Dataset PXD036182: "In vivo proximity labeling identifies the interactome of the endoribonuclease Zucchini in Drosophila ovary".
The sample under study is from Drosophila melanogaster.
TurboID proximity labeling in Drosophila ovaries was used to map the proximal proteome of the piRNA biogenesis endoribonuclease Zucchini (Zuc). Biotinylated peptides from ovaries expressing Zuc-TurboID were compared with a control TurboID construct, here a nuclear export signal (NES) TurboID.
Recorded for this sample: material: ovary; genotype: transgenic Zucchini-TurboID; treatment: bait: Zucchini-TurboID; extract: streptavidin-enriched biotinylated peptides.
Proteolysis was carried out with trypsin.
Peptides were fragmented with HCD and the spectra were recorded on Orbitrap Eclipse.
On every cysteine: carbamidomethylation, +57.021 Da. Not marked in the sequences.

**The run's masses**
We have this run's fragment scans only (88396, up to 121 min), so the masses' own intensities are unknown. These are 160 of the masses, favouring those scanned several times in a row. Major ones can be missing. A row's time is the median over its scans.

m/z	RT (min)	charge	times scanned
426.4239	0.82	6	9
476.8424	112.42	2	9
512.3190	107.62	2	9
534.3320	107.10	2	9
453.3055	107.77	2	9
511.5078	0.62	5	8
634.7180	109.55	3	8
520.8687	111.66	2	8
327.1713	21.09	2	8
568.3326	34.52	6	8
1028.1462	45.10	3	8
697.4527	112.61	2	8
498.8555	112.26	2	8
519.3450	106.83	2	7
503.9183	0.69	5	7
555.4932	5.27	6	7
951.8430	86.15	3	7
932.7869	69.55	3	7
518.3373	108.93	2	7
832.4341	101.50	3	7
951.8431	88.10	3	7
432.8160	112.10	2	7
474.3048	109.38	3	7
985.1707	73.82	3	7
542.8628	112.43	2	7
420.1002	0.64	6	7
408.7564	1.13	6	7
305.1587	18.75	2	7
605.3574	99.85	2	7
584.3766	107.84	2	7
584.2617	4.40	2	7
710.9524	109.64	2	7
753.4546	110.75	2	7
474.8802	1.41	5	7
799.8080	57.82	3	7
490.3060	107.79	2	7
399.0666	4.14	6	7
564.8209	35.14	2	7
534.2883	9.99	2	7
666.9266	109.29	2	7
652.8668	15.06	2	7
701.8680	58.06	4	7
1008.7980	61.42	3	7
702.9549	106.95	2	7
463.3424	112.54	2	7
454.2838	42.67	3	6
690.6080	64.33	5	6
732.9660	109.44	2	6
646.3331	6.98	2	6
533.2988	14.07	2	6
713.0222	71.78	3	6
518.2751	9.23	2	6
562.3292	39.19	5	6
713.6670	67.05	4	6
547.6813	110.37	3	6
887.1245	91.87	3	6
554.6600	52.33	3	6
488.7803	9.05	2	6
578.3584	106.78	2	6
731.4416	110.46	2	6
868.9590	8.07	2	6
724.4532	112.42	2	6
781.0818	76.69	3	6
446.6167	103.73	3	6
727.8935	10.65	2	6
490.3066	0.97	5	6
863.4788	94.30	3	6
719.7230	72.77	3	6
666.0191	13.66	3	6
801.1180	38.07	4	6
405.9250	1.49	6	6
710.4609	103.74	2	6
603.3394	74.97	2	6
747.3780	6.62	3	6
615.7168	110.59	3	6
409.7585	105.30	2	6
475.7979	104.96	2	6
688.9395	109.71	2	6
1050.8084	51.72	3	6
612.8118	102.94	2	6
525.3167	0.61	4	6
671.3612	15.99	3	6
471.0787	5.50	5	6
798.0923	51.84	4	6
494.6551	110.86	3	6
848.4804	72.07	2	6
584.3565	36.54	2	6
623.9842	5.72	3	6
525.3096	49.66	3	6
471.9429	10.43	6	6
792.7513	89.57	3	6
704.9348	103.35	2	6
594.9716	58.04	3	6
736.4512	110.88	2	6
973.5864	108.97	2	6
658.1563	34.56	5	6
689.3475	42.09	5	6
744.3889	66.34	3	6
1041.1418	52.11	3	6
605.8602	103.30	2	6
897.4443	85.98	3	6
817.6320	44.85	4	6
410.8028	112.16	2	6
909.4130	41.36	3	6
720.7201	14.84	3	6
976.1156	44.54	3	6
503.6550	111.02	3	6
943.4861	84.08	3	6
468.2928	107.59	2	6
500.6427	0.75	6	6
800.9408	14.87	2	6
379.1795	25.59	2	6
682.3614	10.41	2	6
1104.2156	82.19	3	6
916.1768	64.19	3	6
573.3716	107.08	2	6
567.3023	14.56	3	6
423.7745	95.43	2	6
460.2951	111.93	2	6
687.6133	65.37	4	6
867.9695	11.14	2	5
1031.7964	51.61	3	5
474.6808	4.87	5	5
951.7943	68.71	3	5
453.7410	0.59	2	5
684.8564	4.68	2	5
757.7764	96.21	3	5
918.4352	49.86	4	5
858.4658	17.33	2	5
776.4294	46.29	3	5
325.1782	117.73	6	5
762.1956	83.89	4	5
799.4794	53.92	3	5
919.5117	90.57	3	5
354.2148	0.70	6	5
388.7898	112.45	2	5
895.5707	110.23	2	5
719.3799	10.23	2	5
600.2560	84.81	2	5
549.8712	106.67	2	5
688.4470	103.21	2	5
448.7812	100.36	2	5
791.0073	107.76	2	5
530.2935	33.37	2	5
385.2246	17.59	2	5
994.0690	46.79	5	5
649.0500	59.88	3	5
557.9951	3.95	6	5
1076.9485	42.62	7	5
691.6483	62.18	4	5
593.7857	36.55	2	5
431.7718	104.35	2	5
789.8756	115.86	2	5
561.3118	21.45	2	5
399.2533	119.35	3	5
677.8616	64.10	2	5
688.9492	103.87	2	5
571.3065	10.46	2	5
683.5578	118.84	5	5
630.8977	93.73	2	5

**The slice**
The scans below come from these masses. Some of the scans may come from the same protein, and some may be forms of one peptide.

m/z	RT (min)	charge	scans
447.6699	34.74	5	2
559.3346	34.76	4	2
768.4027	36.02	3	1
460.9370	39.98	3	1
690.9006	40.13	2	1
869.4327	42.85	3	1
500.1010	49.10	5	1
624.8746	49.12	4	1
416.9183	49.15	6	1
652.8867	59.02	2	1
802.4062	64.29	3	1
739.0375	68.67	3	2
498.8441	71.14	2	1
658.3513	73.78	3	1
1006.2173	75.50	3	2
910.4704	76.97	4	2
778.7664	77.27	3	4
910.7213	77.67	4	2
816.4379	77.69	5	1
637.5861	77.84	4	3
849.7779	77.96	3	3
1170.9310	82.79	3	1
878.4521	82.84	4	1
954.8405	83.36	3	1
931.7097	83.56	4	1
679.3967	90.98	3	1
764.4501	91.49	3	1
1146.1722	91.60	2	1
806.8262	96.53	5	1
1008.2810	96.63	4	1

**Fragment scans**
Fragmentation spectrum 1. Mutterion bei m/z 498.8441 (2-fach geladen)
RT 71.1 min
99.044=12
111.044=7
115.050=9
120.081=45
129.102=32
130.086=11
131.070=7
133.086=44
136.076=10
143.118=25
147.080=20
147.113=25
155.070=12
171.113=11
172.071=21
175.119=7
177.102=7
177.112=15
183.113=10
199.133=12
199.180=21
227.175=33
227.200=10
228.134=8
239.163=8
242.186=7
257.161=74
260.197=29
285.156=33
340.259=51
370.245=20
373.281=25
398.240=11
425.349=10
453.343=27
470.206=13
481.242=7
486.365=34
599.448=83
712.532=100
Potential peptides:
1) GGGLIILLLK 99%
What each peak is: [(115.050, "b2"), (129.102, "y1-H2O"), (130.086, "y1-NH3"), (143.118, "internal GL-CO"), (147.113, "y1"), (171.113, "internal GL"), (172.071, "b3"), (199.180, "internal LI-CO"), (227.175, "internal LI"), (228.134, "internal GGL"), (242.186, "y2-H2O"), (257.161, "a4"), (260.197, "y2"), (285.156, "b4"), (340.259, "internal LII"), (370.245, "a5"), (373.281, "y3"), (398.240, "b5"), (453.343, "internal LIIL"), (486.365, "y4"), (599.448, "y5"), (712.532, "y6")]

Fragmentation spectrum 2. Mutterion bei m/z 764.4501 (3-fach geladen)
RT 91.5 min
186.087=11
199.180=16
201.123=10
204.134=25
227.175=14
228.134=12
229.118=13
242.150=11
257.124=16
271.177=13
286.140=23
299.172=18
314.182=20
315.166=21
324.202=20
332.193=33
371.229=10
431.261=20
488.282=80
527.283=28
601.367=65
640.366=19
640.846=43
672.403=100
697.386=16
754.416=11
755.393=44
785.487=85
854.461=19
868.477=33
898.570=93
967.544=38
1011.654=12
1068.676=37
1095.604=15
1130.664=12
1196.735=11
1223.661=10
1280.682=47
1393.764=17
Potential peptides:
1) IDGLQLDLVQQGILLALGVQGK 99%
What each peak is: [(186.087, "internal QG"), (199.180, "internal IL-CO"), (201.123, "a2"), (204.134, "y2"), (227.175, "internal IL"), (228.134, "internal VQ"), (229.118, "b2"), (242.150, "internal LQ"), (257.124, "internal QQ"), (286.140, "b3"), (299.172, "internal GLQ"), (314.182, "y3-H2O"), (315.166, "y3-NH3"), (332.193, "y3"), (431.261, "y4"), (488.282, "y5"), (527.283, "b5"), (601.367, "y6"), (640.366, "b6"), (672.403, "y7"), (755.393, "b7"), (785.487, "y8"), (868.477, "b8"), (898.570, "y9"), (967.544, "b9"), (1011.654, "y10"), (1068.676, "y11"), (1095.604, "b10"), (1196.735, "y12"), (1223.661, "b11"), (1280.682, "b12"), (1393.764, "b13")]

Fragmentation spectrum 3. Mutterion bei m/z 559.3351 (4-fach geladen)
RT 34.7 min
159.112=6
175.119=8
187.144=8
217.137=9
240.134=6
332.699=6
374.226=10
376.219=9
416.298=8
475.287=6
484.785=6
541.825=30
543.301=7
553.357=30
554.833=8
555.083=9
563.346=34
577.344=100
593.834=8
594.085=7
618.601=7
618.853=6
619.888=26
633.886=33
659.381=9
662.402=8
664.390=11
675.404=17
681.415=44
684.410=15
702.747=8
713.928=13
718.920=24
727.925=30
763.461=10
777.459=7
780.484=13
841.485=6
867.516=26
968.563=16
Potential peptides:
1) SRVNRLSVLGAITSVQHRLK 90%
What each peak is: [(332.699, "y5-NH3²⁺"), (416.298, "y3"), (484.785, "y8²⁺"), (541.825, "b10²⁺"), (553.357, "y4"), (554.833, "p-H2O⁴⁺"), (555.083, "p-NH3⁴⁺"), (577.344, "b11²⁺"), (633.886, "b12²⁺"), (675.404, "b13-H2O²⁺"), (681.415, "y5"), (684.410, "b13²⁺"), (718.920, "b14-H2O²⁺"), (727.925, "b14²⁺"), (763.461, "y6-NH3"), (777.459, "b15²⁺"), (780.484, "y6"), (841.485, "b16²⁺"), (867.516, "y7"), (968.563, "y8")]

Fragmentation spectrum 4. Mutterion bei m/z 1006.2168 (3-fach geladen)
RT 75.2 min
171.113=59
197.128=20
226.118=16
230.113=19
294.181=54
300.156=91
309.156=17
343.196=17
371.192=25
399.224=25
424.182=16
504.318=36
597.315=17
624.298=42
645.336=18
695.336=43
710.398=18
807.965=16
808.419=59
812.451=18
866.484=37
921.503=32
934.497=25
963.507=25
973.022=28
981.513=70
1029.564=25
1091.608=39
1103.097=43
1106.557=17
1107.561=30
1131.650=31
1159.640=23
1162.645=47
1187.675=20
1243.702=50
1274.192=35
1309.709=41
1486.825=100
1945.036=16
Potential peptides:
1) VAEVATQLFITNDKPNIAGLILAGSADFK 99%
What each peak is: [(171.113, "b2"), (230.113, "internal TQ"), (294.181, "y2"), (300.156, "b3"), (343.196, "internal TQL"), (371.192, "internal AEVA"), (399.224, "b4"), (624.298, "y6"), (695.336, "y7"), (807.965, "y16²⁺"), (808.419, "y8"), (812.451, "b8"), (921.503, "y9"), (973.022, "y19²⁺"), (1029.564, "y20²⁺"), (1091.608, "y11"), (1103.097, "y21²⁺"), (1159.640, "y22²⁺"), (1162.645, "y12"), (1274.192, "y24²⁺"), (1309.709, "y25²⁺"), (1486.825, "y15"), (1945.036, "y19")]
Apparently also in the isolation window: AFIGHALGVDPQTVQIPVIGGHSGVTILPVLSQSQPLFK, charge 4, m/z 1006.06; its peaks: y4 504.318, b6 597.315, b7 710.398, b9 866.484, y8 934.497, b10 981.513, y11 1243.702

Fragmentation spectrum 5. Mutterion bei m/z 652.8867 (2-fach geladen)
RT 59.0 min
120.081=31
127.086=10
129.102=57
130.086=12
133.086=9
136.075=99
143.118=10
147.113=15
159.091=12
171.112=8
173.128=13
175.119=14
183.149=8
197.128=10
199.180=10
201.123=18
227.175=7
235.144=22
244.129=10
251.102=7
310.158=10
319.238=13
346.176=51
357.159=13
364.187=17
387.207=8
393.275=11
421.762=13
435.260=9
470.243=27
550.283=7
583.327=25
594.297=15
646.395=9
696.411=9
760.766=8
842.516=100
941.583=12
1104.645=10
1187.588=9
Potential peptides:
1) LSYVPVCLILK 99%
What each peak is: [(129.102, "y1-H2O"), (130.086, "y1-NH3"), (136.075, "imm Y"), (147.113, "y1"), (173.128, "a2"), (197.128, "internal VP"), (199.180, "internal LI-CO"), (201.123, "b2"), (227.175, "internal LI"), (251.102, "internal SY"), (346.176, "b3-H2O"), (357.159, "internal PVC"), (364.187, "b3"), (387.207, "internal CLI"), (421.762, "y7²⁺"), (470.243, "internal PVCL"), (583.327, "internal PVCLI"), (646.395, "y5"), (696.411, "internal PVCLIL"), (842.516, "y7"), (941.583, "y8"), (1104.645, "y9")]

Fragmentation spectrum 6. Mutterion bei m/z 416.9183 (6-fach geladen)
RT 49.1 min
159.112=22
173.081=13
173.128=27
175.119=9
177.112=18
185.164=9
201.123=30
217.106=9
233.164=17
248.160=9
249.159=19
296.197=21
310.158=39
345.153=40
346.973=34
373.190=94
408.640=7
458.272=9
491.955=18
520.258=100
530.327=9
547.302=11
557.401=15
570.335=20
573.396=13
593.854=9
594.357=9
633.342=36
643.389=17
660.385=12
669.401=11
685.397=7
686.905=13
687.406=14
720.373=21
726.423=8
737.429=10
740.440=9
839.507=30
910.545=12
Potential peptides:
1) VNRLSVLGAITSVQHRLKLYTK 90%
What each peak is: [(248.160, "y2"), (458.272, "y11³⁺"), (491.955, "y12³⁺"), (570.335, "b5"), (593.854, "y9²⁺"), (594.357, "y9²⁺ M+1"), (643.389, "y10²⁺"), (669.401, "b6"), (686.905, "y11²⁺"), (687.406, "y11²⁺ M+1"), (737.429, "y12²⁺"), (839.507, "b8"), (910.545, "b9")]

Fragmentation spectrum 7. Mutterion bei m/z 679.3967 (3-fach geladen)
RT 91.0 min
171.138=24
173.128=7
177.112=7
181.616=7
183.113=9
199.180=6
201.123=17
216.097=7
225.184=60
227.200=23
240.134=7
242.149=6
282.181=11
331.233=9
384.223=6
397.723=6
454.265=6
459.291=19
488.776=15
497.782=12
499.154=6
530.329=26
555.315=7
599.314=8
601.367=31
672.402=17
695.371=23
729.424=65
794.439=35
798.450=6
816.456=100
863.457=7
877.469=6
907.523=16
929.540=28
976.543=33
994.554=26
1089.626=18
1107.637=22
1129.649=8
Potential peptides:
1) (pyro)-QKIDQVVISLISGAAAGALAK 99%
What each peak is: [(177.112, "b3²⁺"), (201.123, "y2-NH3"), (216.097, "internal SGA"), (240.134, "b2"), (242.149, "internal GAL"), (331.233, "y3"), (397.723, "b7²⁺"), (454.265, "b8²⁺"), (459.291, "y5"), (488.776, "b9-H2O²⁺"), (497.782, "b9²⁺"), (530.329, "y6"), (601.367, "y7"), (672.402, "y8"), (695.371, "b6"), (729.424, "y9"), (794.439, "b7"), (798.450, "y10-H2O"), (816.456, "y10"), (907.523, "b8"), (929.540, "y11"), (976.543, "b9-H2O"), (994.554, "b9"), (1089.626, "b10-H2O"), (1107.637, "b10"), (1129.649, "y13")]

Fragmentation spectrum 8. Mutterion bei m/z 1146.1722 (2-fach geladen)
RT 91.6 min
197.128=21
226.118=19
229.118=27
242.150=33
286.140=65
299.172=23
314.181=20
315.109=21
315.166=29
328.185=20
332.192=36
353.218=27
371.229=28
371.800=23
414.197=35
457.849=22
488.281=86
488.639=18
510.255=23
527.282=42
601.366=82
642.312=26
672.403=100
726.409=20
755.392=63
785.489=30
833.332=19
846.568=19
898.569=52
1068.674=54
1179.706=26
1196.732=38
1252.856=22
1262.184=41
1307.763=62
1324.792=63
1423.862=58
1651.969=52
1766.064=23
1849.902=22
The same neutral mass as scan 2, in a different charge state and at about the same time. Shared peaks include scan 2's y3, y5, y6, y7, y8, y9, y11 and y12.
Potential peptides:
1) IDGLQLDLVQQGILLALGVQGK 99%
What each peak is: [(229.118, "b2"), (242.150, "internal LQ"), (286.140, "b3"), (299.172, "internal GLQ"), (314.181, "y3-H2O"), (315.166, "y3-NH3"), (328.185, "internal DLV"), (332.192, "y3"), (414.197, "internal DGLQ"), (488.281, "y5"), (510.255, "b5-NH3"), (527.282, "b5"), (601.366, "y6"), (672.403, "y7"), (755.392, "b7"), (785.489, "y8"), (898.569, "y9"), (1068.674, "y11"), (1179.706, "y12-NH3"), (1196.732, "y12"), (1307.763, "y13-NH3"), (1324.792, "y13"), (1423.862, "y14"), (1651.969, "y16")]

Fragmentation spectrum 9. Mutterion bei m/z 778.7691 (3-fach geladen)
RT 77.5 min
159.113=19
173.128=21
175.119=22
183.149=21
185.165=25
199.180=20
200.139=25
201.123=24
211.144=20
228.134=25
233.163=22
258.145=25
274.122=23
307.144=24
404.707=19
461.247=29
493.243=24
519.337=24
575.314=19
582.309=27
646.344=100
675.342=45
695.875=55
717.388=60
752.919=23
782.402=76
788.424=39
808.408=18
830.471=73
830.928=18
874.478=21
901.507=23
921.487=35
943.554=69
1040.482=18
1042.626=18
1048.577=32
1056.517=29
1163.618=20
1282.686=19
Potential peptides:
1) VAGVLALAATQQYFLLSEVANR 90%
What each peak is: [(175.119, "y1"), (200.139, "a3"), (228.134, "b3"), (675.342, "y6"), (788.424, "y7"), (901.507, "y8"), (1048.577, "y9")]
Apparently also in the isolation window: TGNERHLILEQVIIAALDTAR, charge 3, m/z 778.44; its peaks: y5 575.314, y7 717.388, b7 808.408, y8 830.471, b8 921.487, y9 943.554, y10 1042.626, b10 1163.618

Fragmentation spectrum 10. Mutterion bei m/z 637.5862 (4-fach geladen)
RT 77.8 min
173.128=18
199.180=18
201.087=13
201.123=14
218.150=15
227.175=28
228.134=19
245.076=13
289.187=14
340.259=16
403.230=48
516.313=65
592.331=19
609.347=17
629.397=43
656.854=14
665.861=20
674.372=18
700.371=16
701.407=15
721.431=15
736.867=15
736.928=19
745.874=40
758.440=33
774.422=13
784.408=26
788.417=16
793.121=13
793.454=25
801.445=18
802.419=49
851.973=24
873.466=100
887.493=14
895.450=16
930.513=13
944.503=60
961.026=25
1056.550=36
Potential peptides:
1) EAAFRNIKTVAECLADELINAAK 99%
What each peak is: [(199.180, "internal LI-CO"), (201.087, "b2"), (201.123, "y2-NH3"), (218.150, "y2"), (227.175, "internal LI"), (228.134, "internal NI"), (245.076, "internal DE"), (289.187, "y3"), (403.230, "y4"), (516.313, "y5"), (592.331, "b11-H2O²⁺"), (629.397, "y6"), (656.854, "b12-H2O²⁺"), (665.861, "b12²⁺"), (736.867, "b13-H2O²⁺"), (745.874, "b13²⁺"), (758.440, "y7"), (774.422, "a7"), (784.408, "b7-H2O"), (802.419, "b7"), (873.466, "y8"), (895.450, "b16²⁺"), (930.513, "b8"), (944.503, "y9"), (1056.550, "y19-NH3²⁺")]

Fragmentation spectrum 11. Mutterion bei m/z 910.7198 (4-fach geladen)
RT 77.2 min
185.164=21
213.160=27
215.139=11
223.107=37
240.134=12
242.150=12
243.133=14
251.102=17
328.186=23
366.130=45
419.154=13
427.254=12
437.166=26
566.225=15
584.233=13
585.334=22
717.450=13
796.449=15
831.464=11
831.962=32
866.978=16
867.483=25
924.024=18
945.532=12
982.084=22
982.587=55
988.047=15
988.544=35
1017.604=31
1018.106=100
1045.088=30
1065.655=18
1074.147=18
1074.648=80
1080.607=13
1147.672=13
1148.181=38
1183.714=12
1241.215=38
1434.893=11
Potential peptides:
1) LVDVSYGGENGFNQAIELAAESLQ(deam)NVKFIQEKK 25%
2) LVDVSYGGENGFNQAIELAAESLQN(deam)VKFIQEKK 20%
3) LVDVSYGGENGFNQAIELAAESLQNVKFIQ(deam)EKK 20%
4) none of these 35%
The fragments leave the site open.
What each peak is under the best match: [(185.164, "a2"), (213.160, "b2"), (328.186, "b3"), (427.254, "b4"), (796.449, "y13²⁺"), (831.962, "y14²⁺"), (867.483, "y15²⁺"), (924.024, "y16²⁺"), (988.544, "y17²⁺"), (1045.088, "y18²⁺"), (1080.607, "y19²⁺")]

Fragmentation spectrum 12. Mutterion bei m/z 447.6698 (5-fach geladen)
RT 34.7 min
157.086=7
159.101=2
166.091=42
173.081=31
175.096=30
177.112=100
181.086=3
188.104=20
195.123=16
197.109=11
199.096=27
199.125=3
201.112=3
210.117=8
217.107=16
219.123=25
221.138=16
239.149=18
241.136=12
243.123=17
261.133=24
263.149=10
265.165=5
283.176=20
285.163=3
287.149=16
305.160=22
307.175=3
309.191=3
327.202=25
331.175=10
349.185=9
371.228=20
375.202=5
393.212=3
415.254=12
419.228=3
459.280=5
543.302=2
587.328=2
Potential peptides:
1) SRVNRLSVLGAITSVQHRLK 60%
2) none of these 40%
What each peak is: [(307.175, "b5²⁺")]

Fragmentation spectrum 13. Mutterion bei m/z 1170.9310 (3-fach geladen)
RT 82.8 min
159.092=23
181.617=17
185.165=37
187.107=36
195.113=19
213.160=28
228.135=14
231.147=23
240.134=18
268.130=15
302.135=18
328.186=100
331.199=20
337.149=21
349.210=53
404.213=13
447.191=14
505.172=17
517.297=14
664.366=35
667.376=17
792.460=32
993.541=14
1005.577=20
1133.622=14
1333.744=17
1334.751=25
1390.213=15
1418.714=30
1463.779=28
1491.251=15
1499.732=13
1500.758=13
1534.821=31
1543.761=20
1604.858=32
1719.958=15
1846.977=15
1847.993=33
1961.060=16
Potential peptides:
1) LVDVSYGGENGFNQAIELAAESLQNVKFIQEK 90%
What each peak is: [(185.165, "a2"), (213.160, "b2"), (302.135, "internal DVS"), (328.186, "b3"), (404.213, "y3"), (517.297, "y4"), (664.366, "y5"), (667.376, "y11²⁺"), (792.460, "y6"), (1005.577, "y8"), (1133.622, "y9"), (1333.744, "y11"), (1334.751, "y11 M+1"), (1604.858, "y14"), (1846.977, "y16")]

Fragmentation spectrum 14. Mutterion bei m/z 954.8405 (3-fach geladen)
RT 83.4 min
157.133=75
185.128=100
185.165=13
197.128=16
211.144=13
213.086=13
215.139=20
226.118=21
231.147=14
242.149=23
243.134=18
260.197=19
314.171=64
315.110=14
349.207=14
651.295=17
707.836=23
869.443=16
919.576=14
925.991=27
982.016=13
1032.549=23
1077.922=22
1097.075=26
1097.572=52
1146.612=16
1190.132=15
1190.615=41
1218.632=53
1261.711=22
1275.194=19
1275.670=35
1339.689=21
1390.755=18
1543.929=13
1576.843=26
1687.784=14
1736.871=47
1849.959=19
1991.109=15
Potential peptides:
1) ALELGSVETLICWENLDIQRYVLK 99%
What each peak is: [(157.133, "a2"), (185.128, "b2"), (197.128, "internal TL-H2O"), (215.139, "internal TL"), (242.149, "internal IQ"), (243.134, "internal LE"), (260.197, "y2"), (314.171, "b3"), (919.576, "y7"), (982.016, "y15²⁺"), (1032.549, "y16²⁺"), (1097.075, "y17²⁺"), (1097.572, "y17²⁺ M+1"), (1146.612, "y18²⁺"), (1190.132, "y19²⁺"), (1218.632, "y20²⁺"), (1261.711, "y10"), (1275.194, "y21²⁺"), (1339.689, "y22²⁺"), (1390.755, "y11"), (1576.843, "y12"), (1736.871, "y13"), (1849.959, "y14")]

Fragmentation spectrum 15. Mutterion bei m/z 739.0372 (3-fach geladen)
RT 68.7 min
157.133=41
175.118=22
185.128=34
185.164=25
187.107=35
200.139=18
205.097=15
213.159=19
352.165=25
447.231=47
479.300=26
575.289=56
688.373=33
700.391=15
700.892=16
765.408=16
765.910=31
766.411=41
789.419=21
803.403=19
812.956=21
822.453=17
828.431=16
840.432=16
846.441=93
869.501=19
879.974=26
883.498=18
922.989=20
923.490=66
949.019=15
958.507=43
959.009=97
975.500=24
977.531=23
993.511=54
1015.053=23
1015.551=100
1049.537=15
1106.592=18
Potential peptides:
1) FGFIVMDGNGALFGTLQGNTR 99%
What each peak is: [(175.118, "y1"), (205.097, "b2"), (352.165, "b3"), (447.231, "y4"), (575.289, "y5"), (688.373, "y6"), (789.419, "y7"), (828.431, "y8-H2O"), (846.441, "y8"), (975.500, "y9-H2O"), (993.511, "y9"), (1106.592, "y10")]

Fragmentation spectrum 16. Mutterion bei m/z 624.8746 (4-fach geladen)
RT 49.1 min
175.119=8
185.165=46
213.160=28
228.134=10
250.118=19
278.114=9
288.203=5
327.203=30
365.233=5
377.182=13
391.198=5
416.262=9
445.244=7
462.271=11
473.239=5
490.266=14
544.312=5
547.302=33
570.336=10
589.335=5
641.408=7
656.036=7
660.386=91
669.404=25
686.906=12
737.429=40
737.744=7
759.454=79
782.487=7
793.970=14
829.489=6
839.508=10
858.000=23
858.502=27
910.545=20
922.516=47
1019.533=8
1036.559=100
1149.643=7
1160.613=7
Same neutral mass as scan 6, at another charge and at about the same time. Shared peaks include scan 6's b5, b6, b8, b9, y11²⁺ and y12²⁺.
Potential peptides:
1) VNRLSVLGAITSVQHRLKLYTK 90%
What each peak is: [(570.336, "b5"), (641.408, "a6"), (669.404, "b6"), (686.906, "y11²⁺"), (737.429, "y12²⁺"), (782.487, "b7"), (793.970, "y13²⁺"), (829.489, "y14²⁺"), (839.508, "b8"), (858.000, "y15²⁺"), (858.502, "y15²⁺ M+1"), (910.545, "b9")]
Apparently also in the isolation window: VLNYVLMQLR, charge 2, m/z 624.86; its peaks: y1 175.119, b2 213.160, y2 288.203, b3 327.203, y3 416.262, b4 490.266, y4 547.302, b5 589.335, y5 660.386, y6 759.454, y7 922.516, y8 1036.559, y9 1149.643

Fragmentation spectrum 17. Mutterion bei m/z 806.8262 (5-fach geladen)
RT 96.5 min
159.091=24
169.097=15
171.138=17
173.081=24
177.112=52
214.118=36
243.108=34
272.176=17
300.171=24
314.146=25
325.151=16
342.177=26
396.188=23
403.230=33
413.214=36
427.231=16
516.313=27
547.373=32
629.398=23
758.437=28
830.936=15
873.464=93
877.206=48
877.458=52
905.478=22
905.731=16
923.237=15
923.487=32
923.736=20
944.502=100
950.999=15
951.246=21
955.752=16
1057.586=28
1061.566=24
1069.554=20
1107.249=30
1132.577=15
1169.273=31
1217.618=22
Relative to scan 10, the neutral mass is about 1482.78 Da heavier. Shared peaks include scan 10's y4, y5, y6, y7, y8 and y9.
Potential peptides:
1) VNQAIWLICTGAREAAFRNIKTVAECLADELINAAK 90%
What each peak is: [(159.091, "imm W"), (214.118, "b2"), (243.108, "internal NQ"), (272.176, "internal IW-CO"), (300.171, "internal IW"), (314.146, "internal NQA"), (325.151, "b3-NH3"), (342.177, "b3"), (396.188, "b4-NH3"), (403.230, "y4"), (413.214, "b4"), (427.231, "internal NQAI"), (516.313, "y5"), (629.398, "y6"), (758.437, "y7"), (873.464, "y8"), (944.502, "y9"), (1057.586, "y10"), (1217.618, "y11")]

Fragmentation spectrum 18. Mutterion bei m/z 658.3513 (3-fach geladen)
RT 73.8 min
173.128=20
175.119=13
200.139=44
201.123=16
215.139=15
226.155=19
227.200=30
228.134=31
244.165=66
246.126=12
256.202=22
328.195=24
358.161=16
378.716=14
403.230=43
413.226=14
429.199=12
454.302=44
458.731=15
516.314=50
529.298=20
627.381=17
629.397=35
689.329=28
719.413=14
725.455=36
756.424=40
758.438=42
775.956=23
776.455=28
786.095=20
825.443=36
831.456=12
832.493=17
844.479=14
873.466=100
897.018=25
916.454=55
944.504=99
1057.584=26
Compared with scan 10, the neutral mass is about 574.28 Da lighter. Shared peaks include scan 10's y4, y5, y6, y7, y8 and y9. Moved by the same mass, divided by the ion's charge: that scan's b7 to 228.134 (b2 here), b12²⁺ to 378.716 (b7²⁺ here), b13²⁺ to 458.731 (b8²⁺ here).
Potential peptides:
1) NIKTVAECLADELINAAK 99%
What each peak is: [(200.139, "a2"), (201.123, "y2-NH3"), (228.134, "b2"), (358.161, "internal DEL"), (378.716, "b7²⁺"), (403.230, "y4"), (429.199, "internal LADE"), (458.731, "b8²⁺"), (516.314, "y5"), (529.298, "y10²⁺"), (627.381, "b6"), (629.397, "y6"), (756.424, "b7"), (758.438, "y7"), (873.466, "y8"), (916.454, "b8"), (944.504, "y9"), (1057.584, "y10")]

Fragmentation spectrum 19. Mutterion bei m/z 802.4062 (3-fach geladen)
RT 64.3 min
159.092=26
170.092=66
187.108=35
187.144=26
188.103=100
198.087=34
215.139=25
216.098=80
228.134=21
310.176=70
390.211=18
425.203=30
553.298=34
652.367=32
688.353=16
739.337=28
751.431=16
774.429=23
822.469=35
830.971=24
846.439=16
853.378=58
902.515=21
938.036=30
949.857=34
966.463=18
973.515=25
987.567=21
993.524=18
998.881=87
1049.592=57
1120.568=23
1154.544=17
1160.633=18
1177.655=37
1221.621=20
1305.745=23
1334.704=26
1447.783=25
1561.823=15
Potential peptides:
1) KMIGPYLVFMASTINGYEGTGR 90%
What each peak is: [(390.211, "y4"), (739.337, "y7"), (853.378, "y8"), (902.515, "b8"), (966.463, "y9"), (1049.592, "b9"), (1154.544, "y11")]

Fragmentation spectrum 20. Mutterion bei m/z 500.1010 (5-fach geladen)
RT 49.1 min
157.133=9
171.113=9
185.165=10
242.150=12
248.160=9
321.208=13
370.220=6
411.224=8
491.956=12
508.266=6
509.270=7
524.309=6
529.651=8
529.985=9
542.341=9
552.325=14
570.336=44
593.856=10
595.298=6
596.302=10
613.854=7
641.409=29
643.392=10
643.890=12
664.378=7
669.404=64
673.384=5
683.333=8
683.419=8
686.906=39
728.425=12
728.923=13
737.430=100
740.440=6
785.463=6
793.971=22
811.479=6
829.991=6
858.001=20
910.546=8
The same neutral mass as scan 16, at another charge and at about the same time. The peaks in common include that scan's b5, b6, b9, y11²⁺, y12²⁺, y13²⁺ and y15²⁺.
Potential peptides:
1) VNRLSVLGAITSVQHRLKLYTK 99%
What each peak is: [(171.113, "internal LG"), (242.150, "internal LGA"), (248.160, "y2"), (370.220, "b3"), (411.224, "y3"), (491.956, "y12³⁺"), (524.309, "y4"), (529.651, "y13³⁺"), (529.985, "y13³⁺ M+1"), (542.341, "a5"), (552.325, "b5-H2O"), (570.336, "b5"), (593.856, "y9²⁺"), (641.409, "a6"), (643.392, "y10²⁺"), (643.890, "y10²⁺ M+1"), (669.404, "b6"), (686.906, "y11²⁺"), (728.425, "y12-H2O²⁺"), (728.923, "y12-NH3²⁺"), (737.430, "y12²⁺"), (785.463, "y13-NH3²⁺"), (793.971, "y13²⁺"), (858.001, "y15²⁺"), (910.546, "b9")]

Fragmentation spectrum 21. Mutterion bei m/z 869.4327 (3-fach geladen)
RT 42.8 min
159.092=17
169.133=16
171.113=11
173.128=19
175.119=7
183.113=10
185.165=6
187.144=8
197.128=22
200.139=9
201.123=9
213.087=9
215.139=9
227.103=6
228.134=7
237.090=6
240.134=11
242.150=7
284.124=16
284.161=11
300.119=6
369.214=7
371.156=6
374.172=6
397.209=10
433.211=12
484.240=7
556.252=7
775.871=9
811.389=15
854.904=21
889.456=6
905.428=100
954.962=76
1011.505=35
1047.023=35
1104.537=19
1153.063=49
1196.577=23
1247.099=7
Potential peptides:
1) LTSPDALVTSAVMTQCMRQAGGVGR 99%
What each peak is: [(171.113, "internal AV"), (173.128, "internal VT-CO"), (175.119, "y1"), (183.113, "internal VT-H2O"), (187.144, "a2"), (197.128, "b2-H2O"), (201.123, "internal VT"), (213.087, "internal PD"), (215.139, "b2"), (284.124, "internal PDA"), (284.161, "b3-H2O"), (300.119, "internal SPD"), (371.156, "internal SPDA"), (397.209, "internal PDAL"), (775.871, "y14²⁺"), (811.389, "y15²⁺"), (854.904, "y16²⁺"), (905.428, "y17²⁺"), (954.962, "y18²⁺"), (1011.505, "y19²⁺"), (1047.023, "y20²⁺"), (1104.537, "y21²⁺"), (1153.063, "y22²⁺"), (1196.577, "y23²⁺"), (1247.099, "y24²⁺")]

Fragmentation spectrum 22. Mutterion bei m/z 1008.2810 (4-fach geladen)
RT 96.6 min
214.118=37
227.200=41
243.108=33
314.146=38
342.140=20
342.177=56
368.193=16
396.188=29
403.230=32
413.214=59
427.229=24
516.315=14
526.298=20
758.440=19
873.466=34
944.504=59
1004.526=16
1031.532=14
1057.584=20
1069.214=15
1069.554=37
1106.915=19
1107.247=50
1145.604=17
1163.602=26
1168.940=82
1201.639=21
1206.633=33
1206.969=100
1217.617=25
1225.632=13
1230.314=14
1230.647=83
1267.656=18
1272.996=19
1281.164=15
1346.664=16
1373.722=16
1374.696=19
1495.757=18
The same neutral mass as scan 17, at another charge and at about the same time. Shared peaks include that scan's b4, y4, y5, y7, y8, y9, y10 and y11.
Potential peptides:
1) VNQAIWLICTGAREAAFRNIKTVAECLADELINAAK 90%
What each peak is: [(214.118, "b2"), (243.108, "internal NQ"), (314.146, "internal NQA"), (342.177, "b3"), (396.188, "b4-NH3"), (403.230, "y4"), (413.214, "b4"), (427.229, "internal NQAI"), (516.315, "y5"), (526.298, "b5"), (758.440, "y7"), (873.466, "y8"), (944.504, "y9"), (1031.532, "y28³⁺"), (1057.584, "y10"), (1069.214, "y29³⁺"), (1069.554, "y29³⁺ M+1"), (1106.915, "y30³⁺"), (1107.247, "y30³⁺ M+1"), (1168.940, "y31³⁺"), (1206.633, "y32³⁺"), (1206.969, "y32³⁺ M+1"), (1217.617, "y11"), (1230.314, "y33³⁺"), (1272.996, "y34³⁺"), (1346.664, "y12")]

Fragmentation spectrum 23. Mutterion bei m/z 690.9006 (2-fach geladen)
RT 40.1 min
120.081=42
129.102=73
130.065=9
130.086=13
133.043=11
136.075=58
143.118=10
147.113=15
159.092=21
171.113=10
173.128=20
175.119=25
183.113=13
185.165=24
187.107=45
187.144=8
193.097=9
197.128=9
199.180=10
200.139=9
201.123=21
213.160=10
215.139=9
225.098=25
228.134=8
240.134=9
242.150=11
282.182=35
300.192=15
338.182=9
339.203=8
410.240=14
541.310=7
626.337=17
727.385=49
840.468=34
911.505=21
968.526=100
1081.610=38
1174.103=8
Potential peptides:
1) LSVLGAITSVQHR 99%
What each peak is: [(143.118, "internal LG-CO"), (171.113, "internal LG"), (173.128, "a2"), (175.119, "y1"), (183.113, "b2-H2O"), (185.165, "internal VL-CO"), (187.107, "internal SV"), (187.144, "internal IT-CO"), (197.128, "internal IT-H2O"), (200.139, "internal VQ-CO"), (201.123, "b2"), (213.160, "internal VL"), (215.139, "internal IT"), (228.134, "internal VQ"), (242.150, "internal LGA"), (282.182, "b3-H2O"), (300.192, "b3"), (541.310, "y10²⁺"), (626.337, "y5"), (727.385, "y6"), (840.468, "y7"), (911.505, "y8"), (968.526, "y9"), (1081.610, "y10")]

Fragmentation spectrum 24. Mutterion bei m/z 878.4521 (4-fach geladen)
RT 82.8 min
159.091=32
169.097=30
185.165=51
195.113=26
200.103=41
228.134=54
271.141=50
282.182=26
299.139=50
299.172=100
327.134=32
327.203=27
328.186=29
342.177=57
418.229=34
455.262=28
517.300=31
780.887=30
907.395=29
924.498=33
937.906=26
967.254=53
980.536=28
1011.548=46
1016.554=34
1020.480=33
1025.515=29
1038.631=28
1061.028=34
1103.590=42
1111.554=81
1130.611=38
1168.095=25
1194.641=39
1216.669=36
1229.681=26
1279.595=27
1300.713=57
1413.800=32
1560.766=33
Potential peptides:
1) LVDVSYGGENGFNQAIELAAESLQNVKFIQEK 60%
2) none of these 40%
What each peak is: [(185.165, "a2"), (328.186, "b3"), (517.300, "y4"), (980.536, "y17²⁺"), (1229.681, "y10-NH3")]

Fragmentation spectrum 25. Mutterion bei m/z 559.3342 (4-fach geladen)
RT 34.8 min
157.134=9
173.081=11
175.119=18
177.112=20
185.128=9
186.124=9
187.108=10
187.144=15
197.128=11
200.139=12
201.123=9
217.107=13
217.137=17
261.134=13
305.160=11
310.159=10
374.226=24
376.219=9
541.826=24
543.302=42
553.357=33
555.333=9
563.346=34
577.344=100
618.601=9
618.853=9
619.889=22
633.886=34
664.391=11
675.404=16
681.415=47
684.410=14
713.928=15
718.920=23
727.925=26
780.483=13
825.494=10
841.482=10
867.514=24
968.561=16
The same precursor as scan 3 and at about the same time. The peaks in common include that scan's b13²⁺, b14²⁺, b16²⁺, y4, y5, y6, y7 and y8.
Potential peptides:
1) SRVNRLSVLGAITSVQHRLK 90%
What each peak is: [(157.134, "internal AI-CO"), (185.128, "internal AI"), (187.108, "internal SV"), (200.139, "y3-NH3²⁺"), (201.123, "internal LS"), (541.826, "b10²⁺"), (553.357, "y4"), (577.344, "b11²⁺"), (633.886, "b12²⁺"), (675.404, "b13-H2O²⁺"), (681.415, "y5"), (684.410, "b13²⁺"), (718.920, "b14-H2O²⁺"), (727.925, "b14²⁺"), (780.483, "y6"), (841.482, "b16²⁺"), (867.514, "y7"), (968.561, "y8")]

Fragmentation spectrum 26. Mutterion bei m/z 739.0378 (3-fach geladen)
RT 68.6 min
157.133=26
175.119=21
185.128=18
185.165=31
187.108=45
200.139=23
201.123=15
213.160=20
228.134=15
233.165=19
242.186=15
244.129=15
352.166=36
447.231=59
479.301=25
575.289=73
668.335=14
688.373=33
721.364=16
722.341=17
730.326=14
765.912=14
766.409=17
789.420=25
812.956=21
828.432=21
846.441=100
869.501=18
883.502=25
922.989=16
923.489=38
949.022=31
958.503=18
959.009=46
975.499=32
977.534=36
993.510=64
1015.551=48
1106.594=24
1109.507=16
Same precursor as scan 15 and at about the same time. Shared peaks include that scan's y1, y4, y5, y6, y7, y8, y9 and y10.
Potential peptides:
1) FGFIVMDGNGALFGTLQGNTR 90%
What each peak is: [(157.133, "internal AL-CO"), (175.119, "y1"), (185.128, "internal AL"), (185.165, "internal IV-CO"), (213.160, "internal IV"), (352.166, "b3"), (447.231, "y4"), (575.289, "y5"), (688.373, "y6"), (789.420, "y7"), (828.432, "y8-H2O"), (846.441, "y8"), (975.499, "y9-H2O"), (993.510, "y9"), (1106.594, "y10"), (1109.507, "b11")]

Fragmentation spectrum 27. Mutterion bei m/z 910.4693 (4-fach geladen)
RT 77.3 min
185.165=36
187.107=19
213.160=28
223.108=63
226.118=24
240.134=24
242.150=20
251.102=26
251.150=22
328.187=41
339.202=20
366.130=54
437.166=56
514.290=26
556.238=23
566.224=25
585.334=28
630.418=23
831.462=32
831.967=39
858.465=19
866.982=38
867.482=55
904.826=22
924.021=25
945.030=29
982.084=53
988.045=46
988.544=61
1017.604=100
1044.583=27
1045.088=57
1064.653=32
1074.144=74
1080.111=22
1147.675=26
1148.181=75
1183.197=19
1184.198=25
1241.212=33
Potential peptides:
1) LVDVSYGGENGFNQAIELAAESLQNVKFIQEKK 90%
What each peak is: [(185.165, "a2"), (213.160, "b2"), (328.187, "b3"), (514.290, "b5"), (831.462, "y14²⁺"), (831.967, "y14²⁺ M+1"), (858.465, "y15-NH3²⁺"), (866.982, "y15²⁺"), (867.482, "y15²⁺ M+1"), (988.045, "y17²⁺"), (988.544, "y17²⁺ M+1"), (1044.583, "y18²⁺"), (1045.088, "y18²⁺ M+1"), (1080.111, "y19²⁺")]
Apparently also in the isolation window: SYDAFLASESLIKQIPRLLGPGLNK, charge 3, m/z 910.85; its peaks: b2 251.102, b3 366.130, b4 437.166, y6 585.334, y10 1064.653

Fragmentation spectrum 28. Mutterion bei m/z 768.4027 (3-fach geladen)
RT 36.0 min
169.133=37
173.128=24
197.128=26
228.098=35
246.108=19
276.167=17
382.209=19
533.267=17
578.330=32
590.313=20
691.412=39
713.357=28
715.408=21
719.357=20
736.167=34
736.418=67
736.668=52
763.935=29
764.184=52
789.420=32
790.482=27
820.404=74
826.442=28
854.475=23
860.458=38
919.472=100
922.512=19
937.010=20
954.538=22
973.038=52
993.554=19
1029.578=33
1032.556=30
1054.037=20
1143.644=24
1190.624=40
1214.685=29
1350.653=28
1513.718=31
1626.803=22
Potential peptides:
1) VPPNGLVIYCGTIVTEEGKEK 99%
What each peak is: [(169.133, "a2"), (197.128, "b2"), (276.167, "b3-H2O"), (382.209, "internal PNGL"), (578.330, "b6"), (590.313, "y5"), (719.357, "y6"), (790.482, "b8"), (820.404, "y7"), (919.472, "y8"), (1032.556, "y9"), (1054.037, "y19²⁺"), (1190.624, "y11"), (1350.653, "y12"), (1513.718, "y13"), (1626.803, "y14")]

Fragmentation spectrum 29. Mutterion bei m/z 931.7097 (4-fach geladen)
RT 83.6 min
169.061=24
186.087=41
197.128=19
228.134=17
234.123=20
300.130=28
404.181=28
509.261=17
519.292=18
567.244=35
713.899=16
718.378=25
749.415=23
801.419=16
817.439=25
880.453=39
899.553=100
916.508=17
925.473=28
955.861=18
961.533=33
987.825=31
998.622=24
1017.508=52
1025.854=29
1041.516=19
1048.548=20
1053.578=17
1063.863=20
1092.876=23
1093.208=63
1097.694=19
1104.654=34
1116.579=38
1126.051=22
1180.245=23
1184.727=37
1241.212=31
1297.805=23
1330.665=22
Potential peptides:
1) GQNFSDLGMLVQTVREDESSLSNVVHYLNNGTAK selected as M+1 90%
What each peak is: [(169.061, "b2-NH3"), (186.087, "b2"), (300.130, "b3"), (509.261, "y9²⁺"), (880.453, "y8"), (987.825, "y27³⁺"), (1017.508, "y9"), (1063.863, "y29³⁺"), (1092.876, "y30³⁺"), (1093.208, "y30³⁺ M+1"), (1116.579, "y10"), (1330.665, "y24²⁺")]

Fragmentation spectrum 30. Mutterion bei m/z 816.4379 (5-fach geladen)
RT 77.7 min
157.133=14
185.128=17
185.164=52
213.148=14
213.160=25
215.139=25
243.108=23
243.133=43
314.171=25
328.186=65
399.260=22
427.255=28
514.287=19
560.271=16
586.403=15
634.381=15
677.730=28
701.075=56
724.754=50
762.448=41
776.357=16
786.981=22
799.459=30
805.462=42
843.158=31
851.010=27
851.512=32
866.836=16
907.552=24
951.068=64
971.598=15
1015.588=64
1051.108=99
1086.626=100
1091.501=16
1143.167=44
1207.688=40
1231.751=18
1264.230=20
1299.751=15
Relative to scan 27, this peptide measures about 439.31 Da heavier. The peaks in common include scan 27's b2, b3 and b5. Moved by the same mass, divided by the ion's charge: that scan's y14²⁺ to 1051.108 (y18²⁺ here), y15²⁺ to 1086.626 (y19²⁺ here), y17²⁺ to 1207.688 (y21²⁺ here), y18²⁺ to 1264.230 (y22²⁺ here), y19²⁺ to 1299.751 (y23²⁺ here).
Potential peptides:
1) LVDVSYGGENGFNQAIELAAESLQNVKFIQEKKLIGR 99%
What each peak is: [(157.133, "internal AI-CO"), (185.128, "internal AI"), (185.164, "a2"), (213.160, "b2"), (215.139, "internal IE-CO"), (243.108, "internal NQ"), (243.133, "internal IE"), (314.171, "internal VDV"), (328.186, "b3"), (399.260, "a4"), (427.255, "b4"), (514.287, "b5"), (586.403, "y5"), (634.381, "y16³⁺"), (701.075, "y18³⁺"), (724.754, "y19³⁺"), (762.448, "y20³⁺"), (786.981, "y13²⁺"), (805.462, "y21³⁺"), (843.158, "y22³⁺"), (851.010, "y14²⁺"), (851.512, "y14²⁺ M+1"), (866.836, "y23³⁺"), (907.552, "y15²⁺"), (951.068, "y16²⁺"), (971.598, "y8"), (1015.588, "y17²⁺"), (1051.108, "y18²⁺"), (1086.626, "y19²⁺"), (1091.501, "b11"), (1143.167, "y20²⁺"), (1207.688, "y21²⁺"), (1231.751, "y10"), (1264.230, "y22²⁺"), (1299.751, "y23²⁺")]

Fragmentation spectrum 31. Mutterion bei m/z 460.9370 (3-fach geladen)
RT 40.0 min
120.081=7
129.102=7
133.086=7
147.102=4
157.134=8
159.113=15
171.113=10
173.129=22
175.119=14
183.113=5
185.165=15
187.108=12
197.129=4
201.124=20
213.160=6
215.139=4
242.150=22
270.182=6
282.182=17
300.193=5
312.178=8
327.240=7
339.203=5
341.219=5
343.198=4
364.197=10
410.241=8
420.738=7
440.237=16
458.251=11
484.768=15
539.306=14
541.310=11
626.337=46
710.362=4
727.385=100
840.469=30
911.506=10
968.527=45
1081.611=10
The same neutral mass as scan 23, at another charge and at about the same time. Shared peaks include that scan's y1, y5, y6, y7, y8, y9, y10 and y10²⁺.
Potential peptides:
1) LSVLGAITSVQHR 99%
What each peak is: [(159.113, "internal SV-CO"), (171.113, "internal LG"), (173.129, "a2"), (175.119, "y1"), (183.113, "b2-H2O"), (185.165, "internal VL-CO"), (187.108, "internal SV"), (197.129, "internal IT-H2O"), (201.124, "b2"), (213.160, "internal VL"), (215.139, "internal IT"), (242.150, "internal LGA"), (270.182, "internal VLG"), (282.182, "b3-H2O"), (300.193, "b3"), (312.178, "y2"), (341.219, "internal VLGA"), (343.198, "internal GAIT"), (364.197, "y6²⁺"), (420.738, "y7²⁺"), (440.237, "y3"), (484.768, "y9²⁺"), (539.306, "y4"), (541.310, "y10²⁺"), (626.337, "y5"), (710.362, "y6-NH3"), (727.385, "y6"), (840.469, "y7"), (911.506, "y8"), (968.527, "y9"), (1081.611, "y10")]

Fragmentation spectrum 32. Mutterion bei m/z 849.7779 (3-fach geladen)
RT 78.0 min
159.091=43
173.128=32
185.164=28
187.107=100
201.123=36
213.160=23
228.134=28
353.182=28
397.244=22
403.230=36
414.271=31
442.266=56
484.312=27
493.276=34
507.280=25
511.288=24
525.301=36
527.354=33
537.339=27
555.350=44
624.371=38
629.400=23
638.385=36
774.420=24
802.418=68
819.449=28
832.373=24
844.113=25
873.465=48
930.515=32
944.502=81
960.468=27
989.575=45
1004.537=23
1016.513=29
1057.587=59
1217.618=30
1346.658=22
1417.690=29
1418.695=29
The same neutral mass as scan 10, at another charge and at about the same time. The peaks in common include that scan's b7, b8, y4, y6, y8 and y9.
Potential peptides:
1) EAAFRNIKTVAECLADELINAAK 99%
What each peak is: [(201.123, "y2-NH3"), (403.230, "y4"), (507.280, "b9-H2O²⁺"), (629.400, "y6"), (774.420, "a7"), (802.418, "b7"), (873.465, "y8"), (930.515, "b8"), (944.502, "y9"), (1016.513, "b18²⁺"), (1057.587, "y10"), (1217.618, "y11"), (1346.658, "y12"), (1417.690, "y13"), (1418.695, "y13 M+1")]

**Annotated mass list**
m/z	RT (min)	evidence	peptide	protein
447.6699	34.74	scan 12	SRVNRLSVLGAITSVQHRLK (uncertain)	eRF1, if the peptide is right
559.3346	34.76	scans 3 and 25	SRVNRLSVLGAITSVQHRLK	eRF1
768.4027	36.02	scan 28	VPPNGLVIYCGTIVTEEGKEK	eRF1
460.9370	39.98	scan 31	LSVLGAITSVQHR	eRF1
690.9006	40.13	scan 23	LSVLGAITSVQHR	eRF1
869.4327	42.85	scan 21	LTSPDALVTSAVMTQCMRQAGGVGR	Polr1B
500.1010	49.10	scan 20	VNRLSVLGAITSVQHRLKLYTK	eRF1
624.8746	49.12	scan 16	VNRLSVLGAITSVQHRLKLYTK	eRF1
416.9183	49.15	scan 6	VNRLSVLGAITSVQHRLKLYTK	eRF1
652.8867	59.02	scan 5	LSYVPVCLILK	Polr1B
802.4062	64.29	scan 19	KMIGPYLVFMASTINGYEGTGR	l(1)G0020
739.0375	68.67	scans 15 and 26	FGFIVMDGNGALFGTLQGNTR	eRF1
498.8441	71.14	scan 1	GGGLIILLLK	l(1)G0020
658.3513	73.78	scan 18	NIKTVAECLADELINAAK	RpS5b
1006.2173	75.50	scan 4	VAEVATQLFITNDKPNIAGLILAGSADFK	eRF1
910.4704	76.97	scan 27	LVDVSYGGENGFNQAIELAAESLQNVKFIQEKK	eRF1
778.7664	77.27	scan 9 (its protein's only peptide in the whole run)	VAGVLALAATQQYFLLSEVANR	yata (rests on one peptide)
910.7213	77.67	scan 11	LVDVSYGGENGFNQAIELAAESLQ(deam)NVKFIQEKK (only a guess)	eRF1, if the peptide is right
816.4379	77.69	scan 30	LVDVSYGGENGFNQAIELAAESLQNVKFIQEKKLIGR	eRF1
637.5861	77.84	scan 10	EAAFRNIKTVAECLADELINAAK	RpS5b
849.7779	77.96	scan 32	EAAFRNIKTVAECLADELINAAK	RpS5b
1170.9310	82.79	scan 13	LVDVSYGGENGFNQAIELAAESLQNVKFIQEK	eRF1
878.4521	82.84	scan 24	LVDVSYGGENGFNQAIELAAESLQNVKFIQEK (uncertain)	eRF1, if the peptide is right
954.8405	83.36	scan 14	ALELGSVETLICWENLDIQRYVLK	eRF1
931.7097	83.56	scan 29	GQNFSDLGMLVQTVREDESSLSNVVHYLNNGTAK selected as M+1	Polr1B
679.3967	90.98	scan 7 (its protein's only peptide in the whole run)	(pyro)-QKIDQVVISLISGAAAGALAK	DPCoAC (rests on one peptide)
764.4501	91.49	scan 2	IDGLQLDLVQQGILLALGVQGK	l(1)G0020
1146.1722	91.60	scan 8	IDGLQLDLVQQGILLALGVQGK	l(1)G0020
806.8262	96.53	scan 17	VNQAIWLICTGAREAAFRNIKTVAECLADELINAAK	RpS5b
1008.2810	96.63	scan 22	VNQAIWLICTGAREAAFRNIKTVAECLADELINAAK	RpS5b

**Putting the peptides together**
- Scans 1, 2, 8 and 19: 3 peptides of RNA cytidine acetyltransferase (l(1)G0020, Q9W3C1). These scans cover residues 140-149, 395-416 and 825-846 of its 1008 residues.
- Scans 3, 4, 6, 13, 14, 15, 16, 20, 23, 25, 26, 27, 28, 30 and 31: 10 peptides of Eukaryotic peptide chain release factor subunit 1 (eRF1, Q9VPH7). These scans cover residues 64-108, 146-166, 205-233, 253-289 and 311-334 of its 438 residues. Scans 11, 12 and 24 may belong here too.
- Scans 5, 21 and 29: 3 peptides of DNA-directed RNA polymerase I subunit RPA2 (Polr1B, P20028). These scans cover residues 201-234, 243-253 and 404-428 of its 1129 residues.
- Scans 10, 17, 18, 22 and 32: 3 peptides of Small ribosomal subunit protein uS7B (RpS5b, Q9VFE4). These scans cover residues 173-208 of its 230 residues.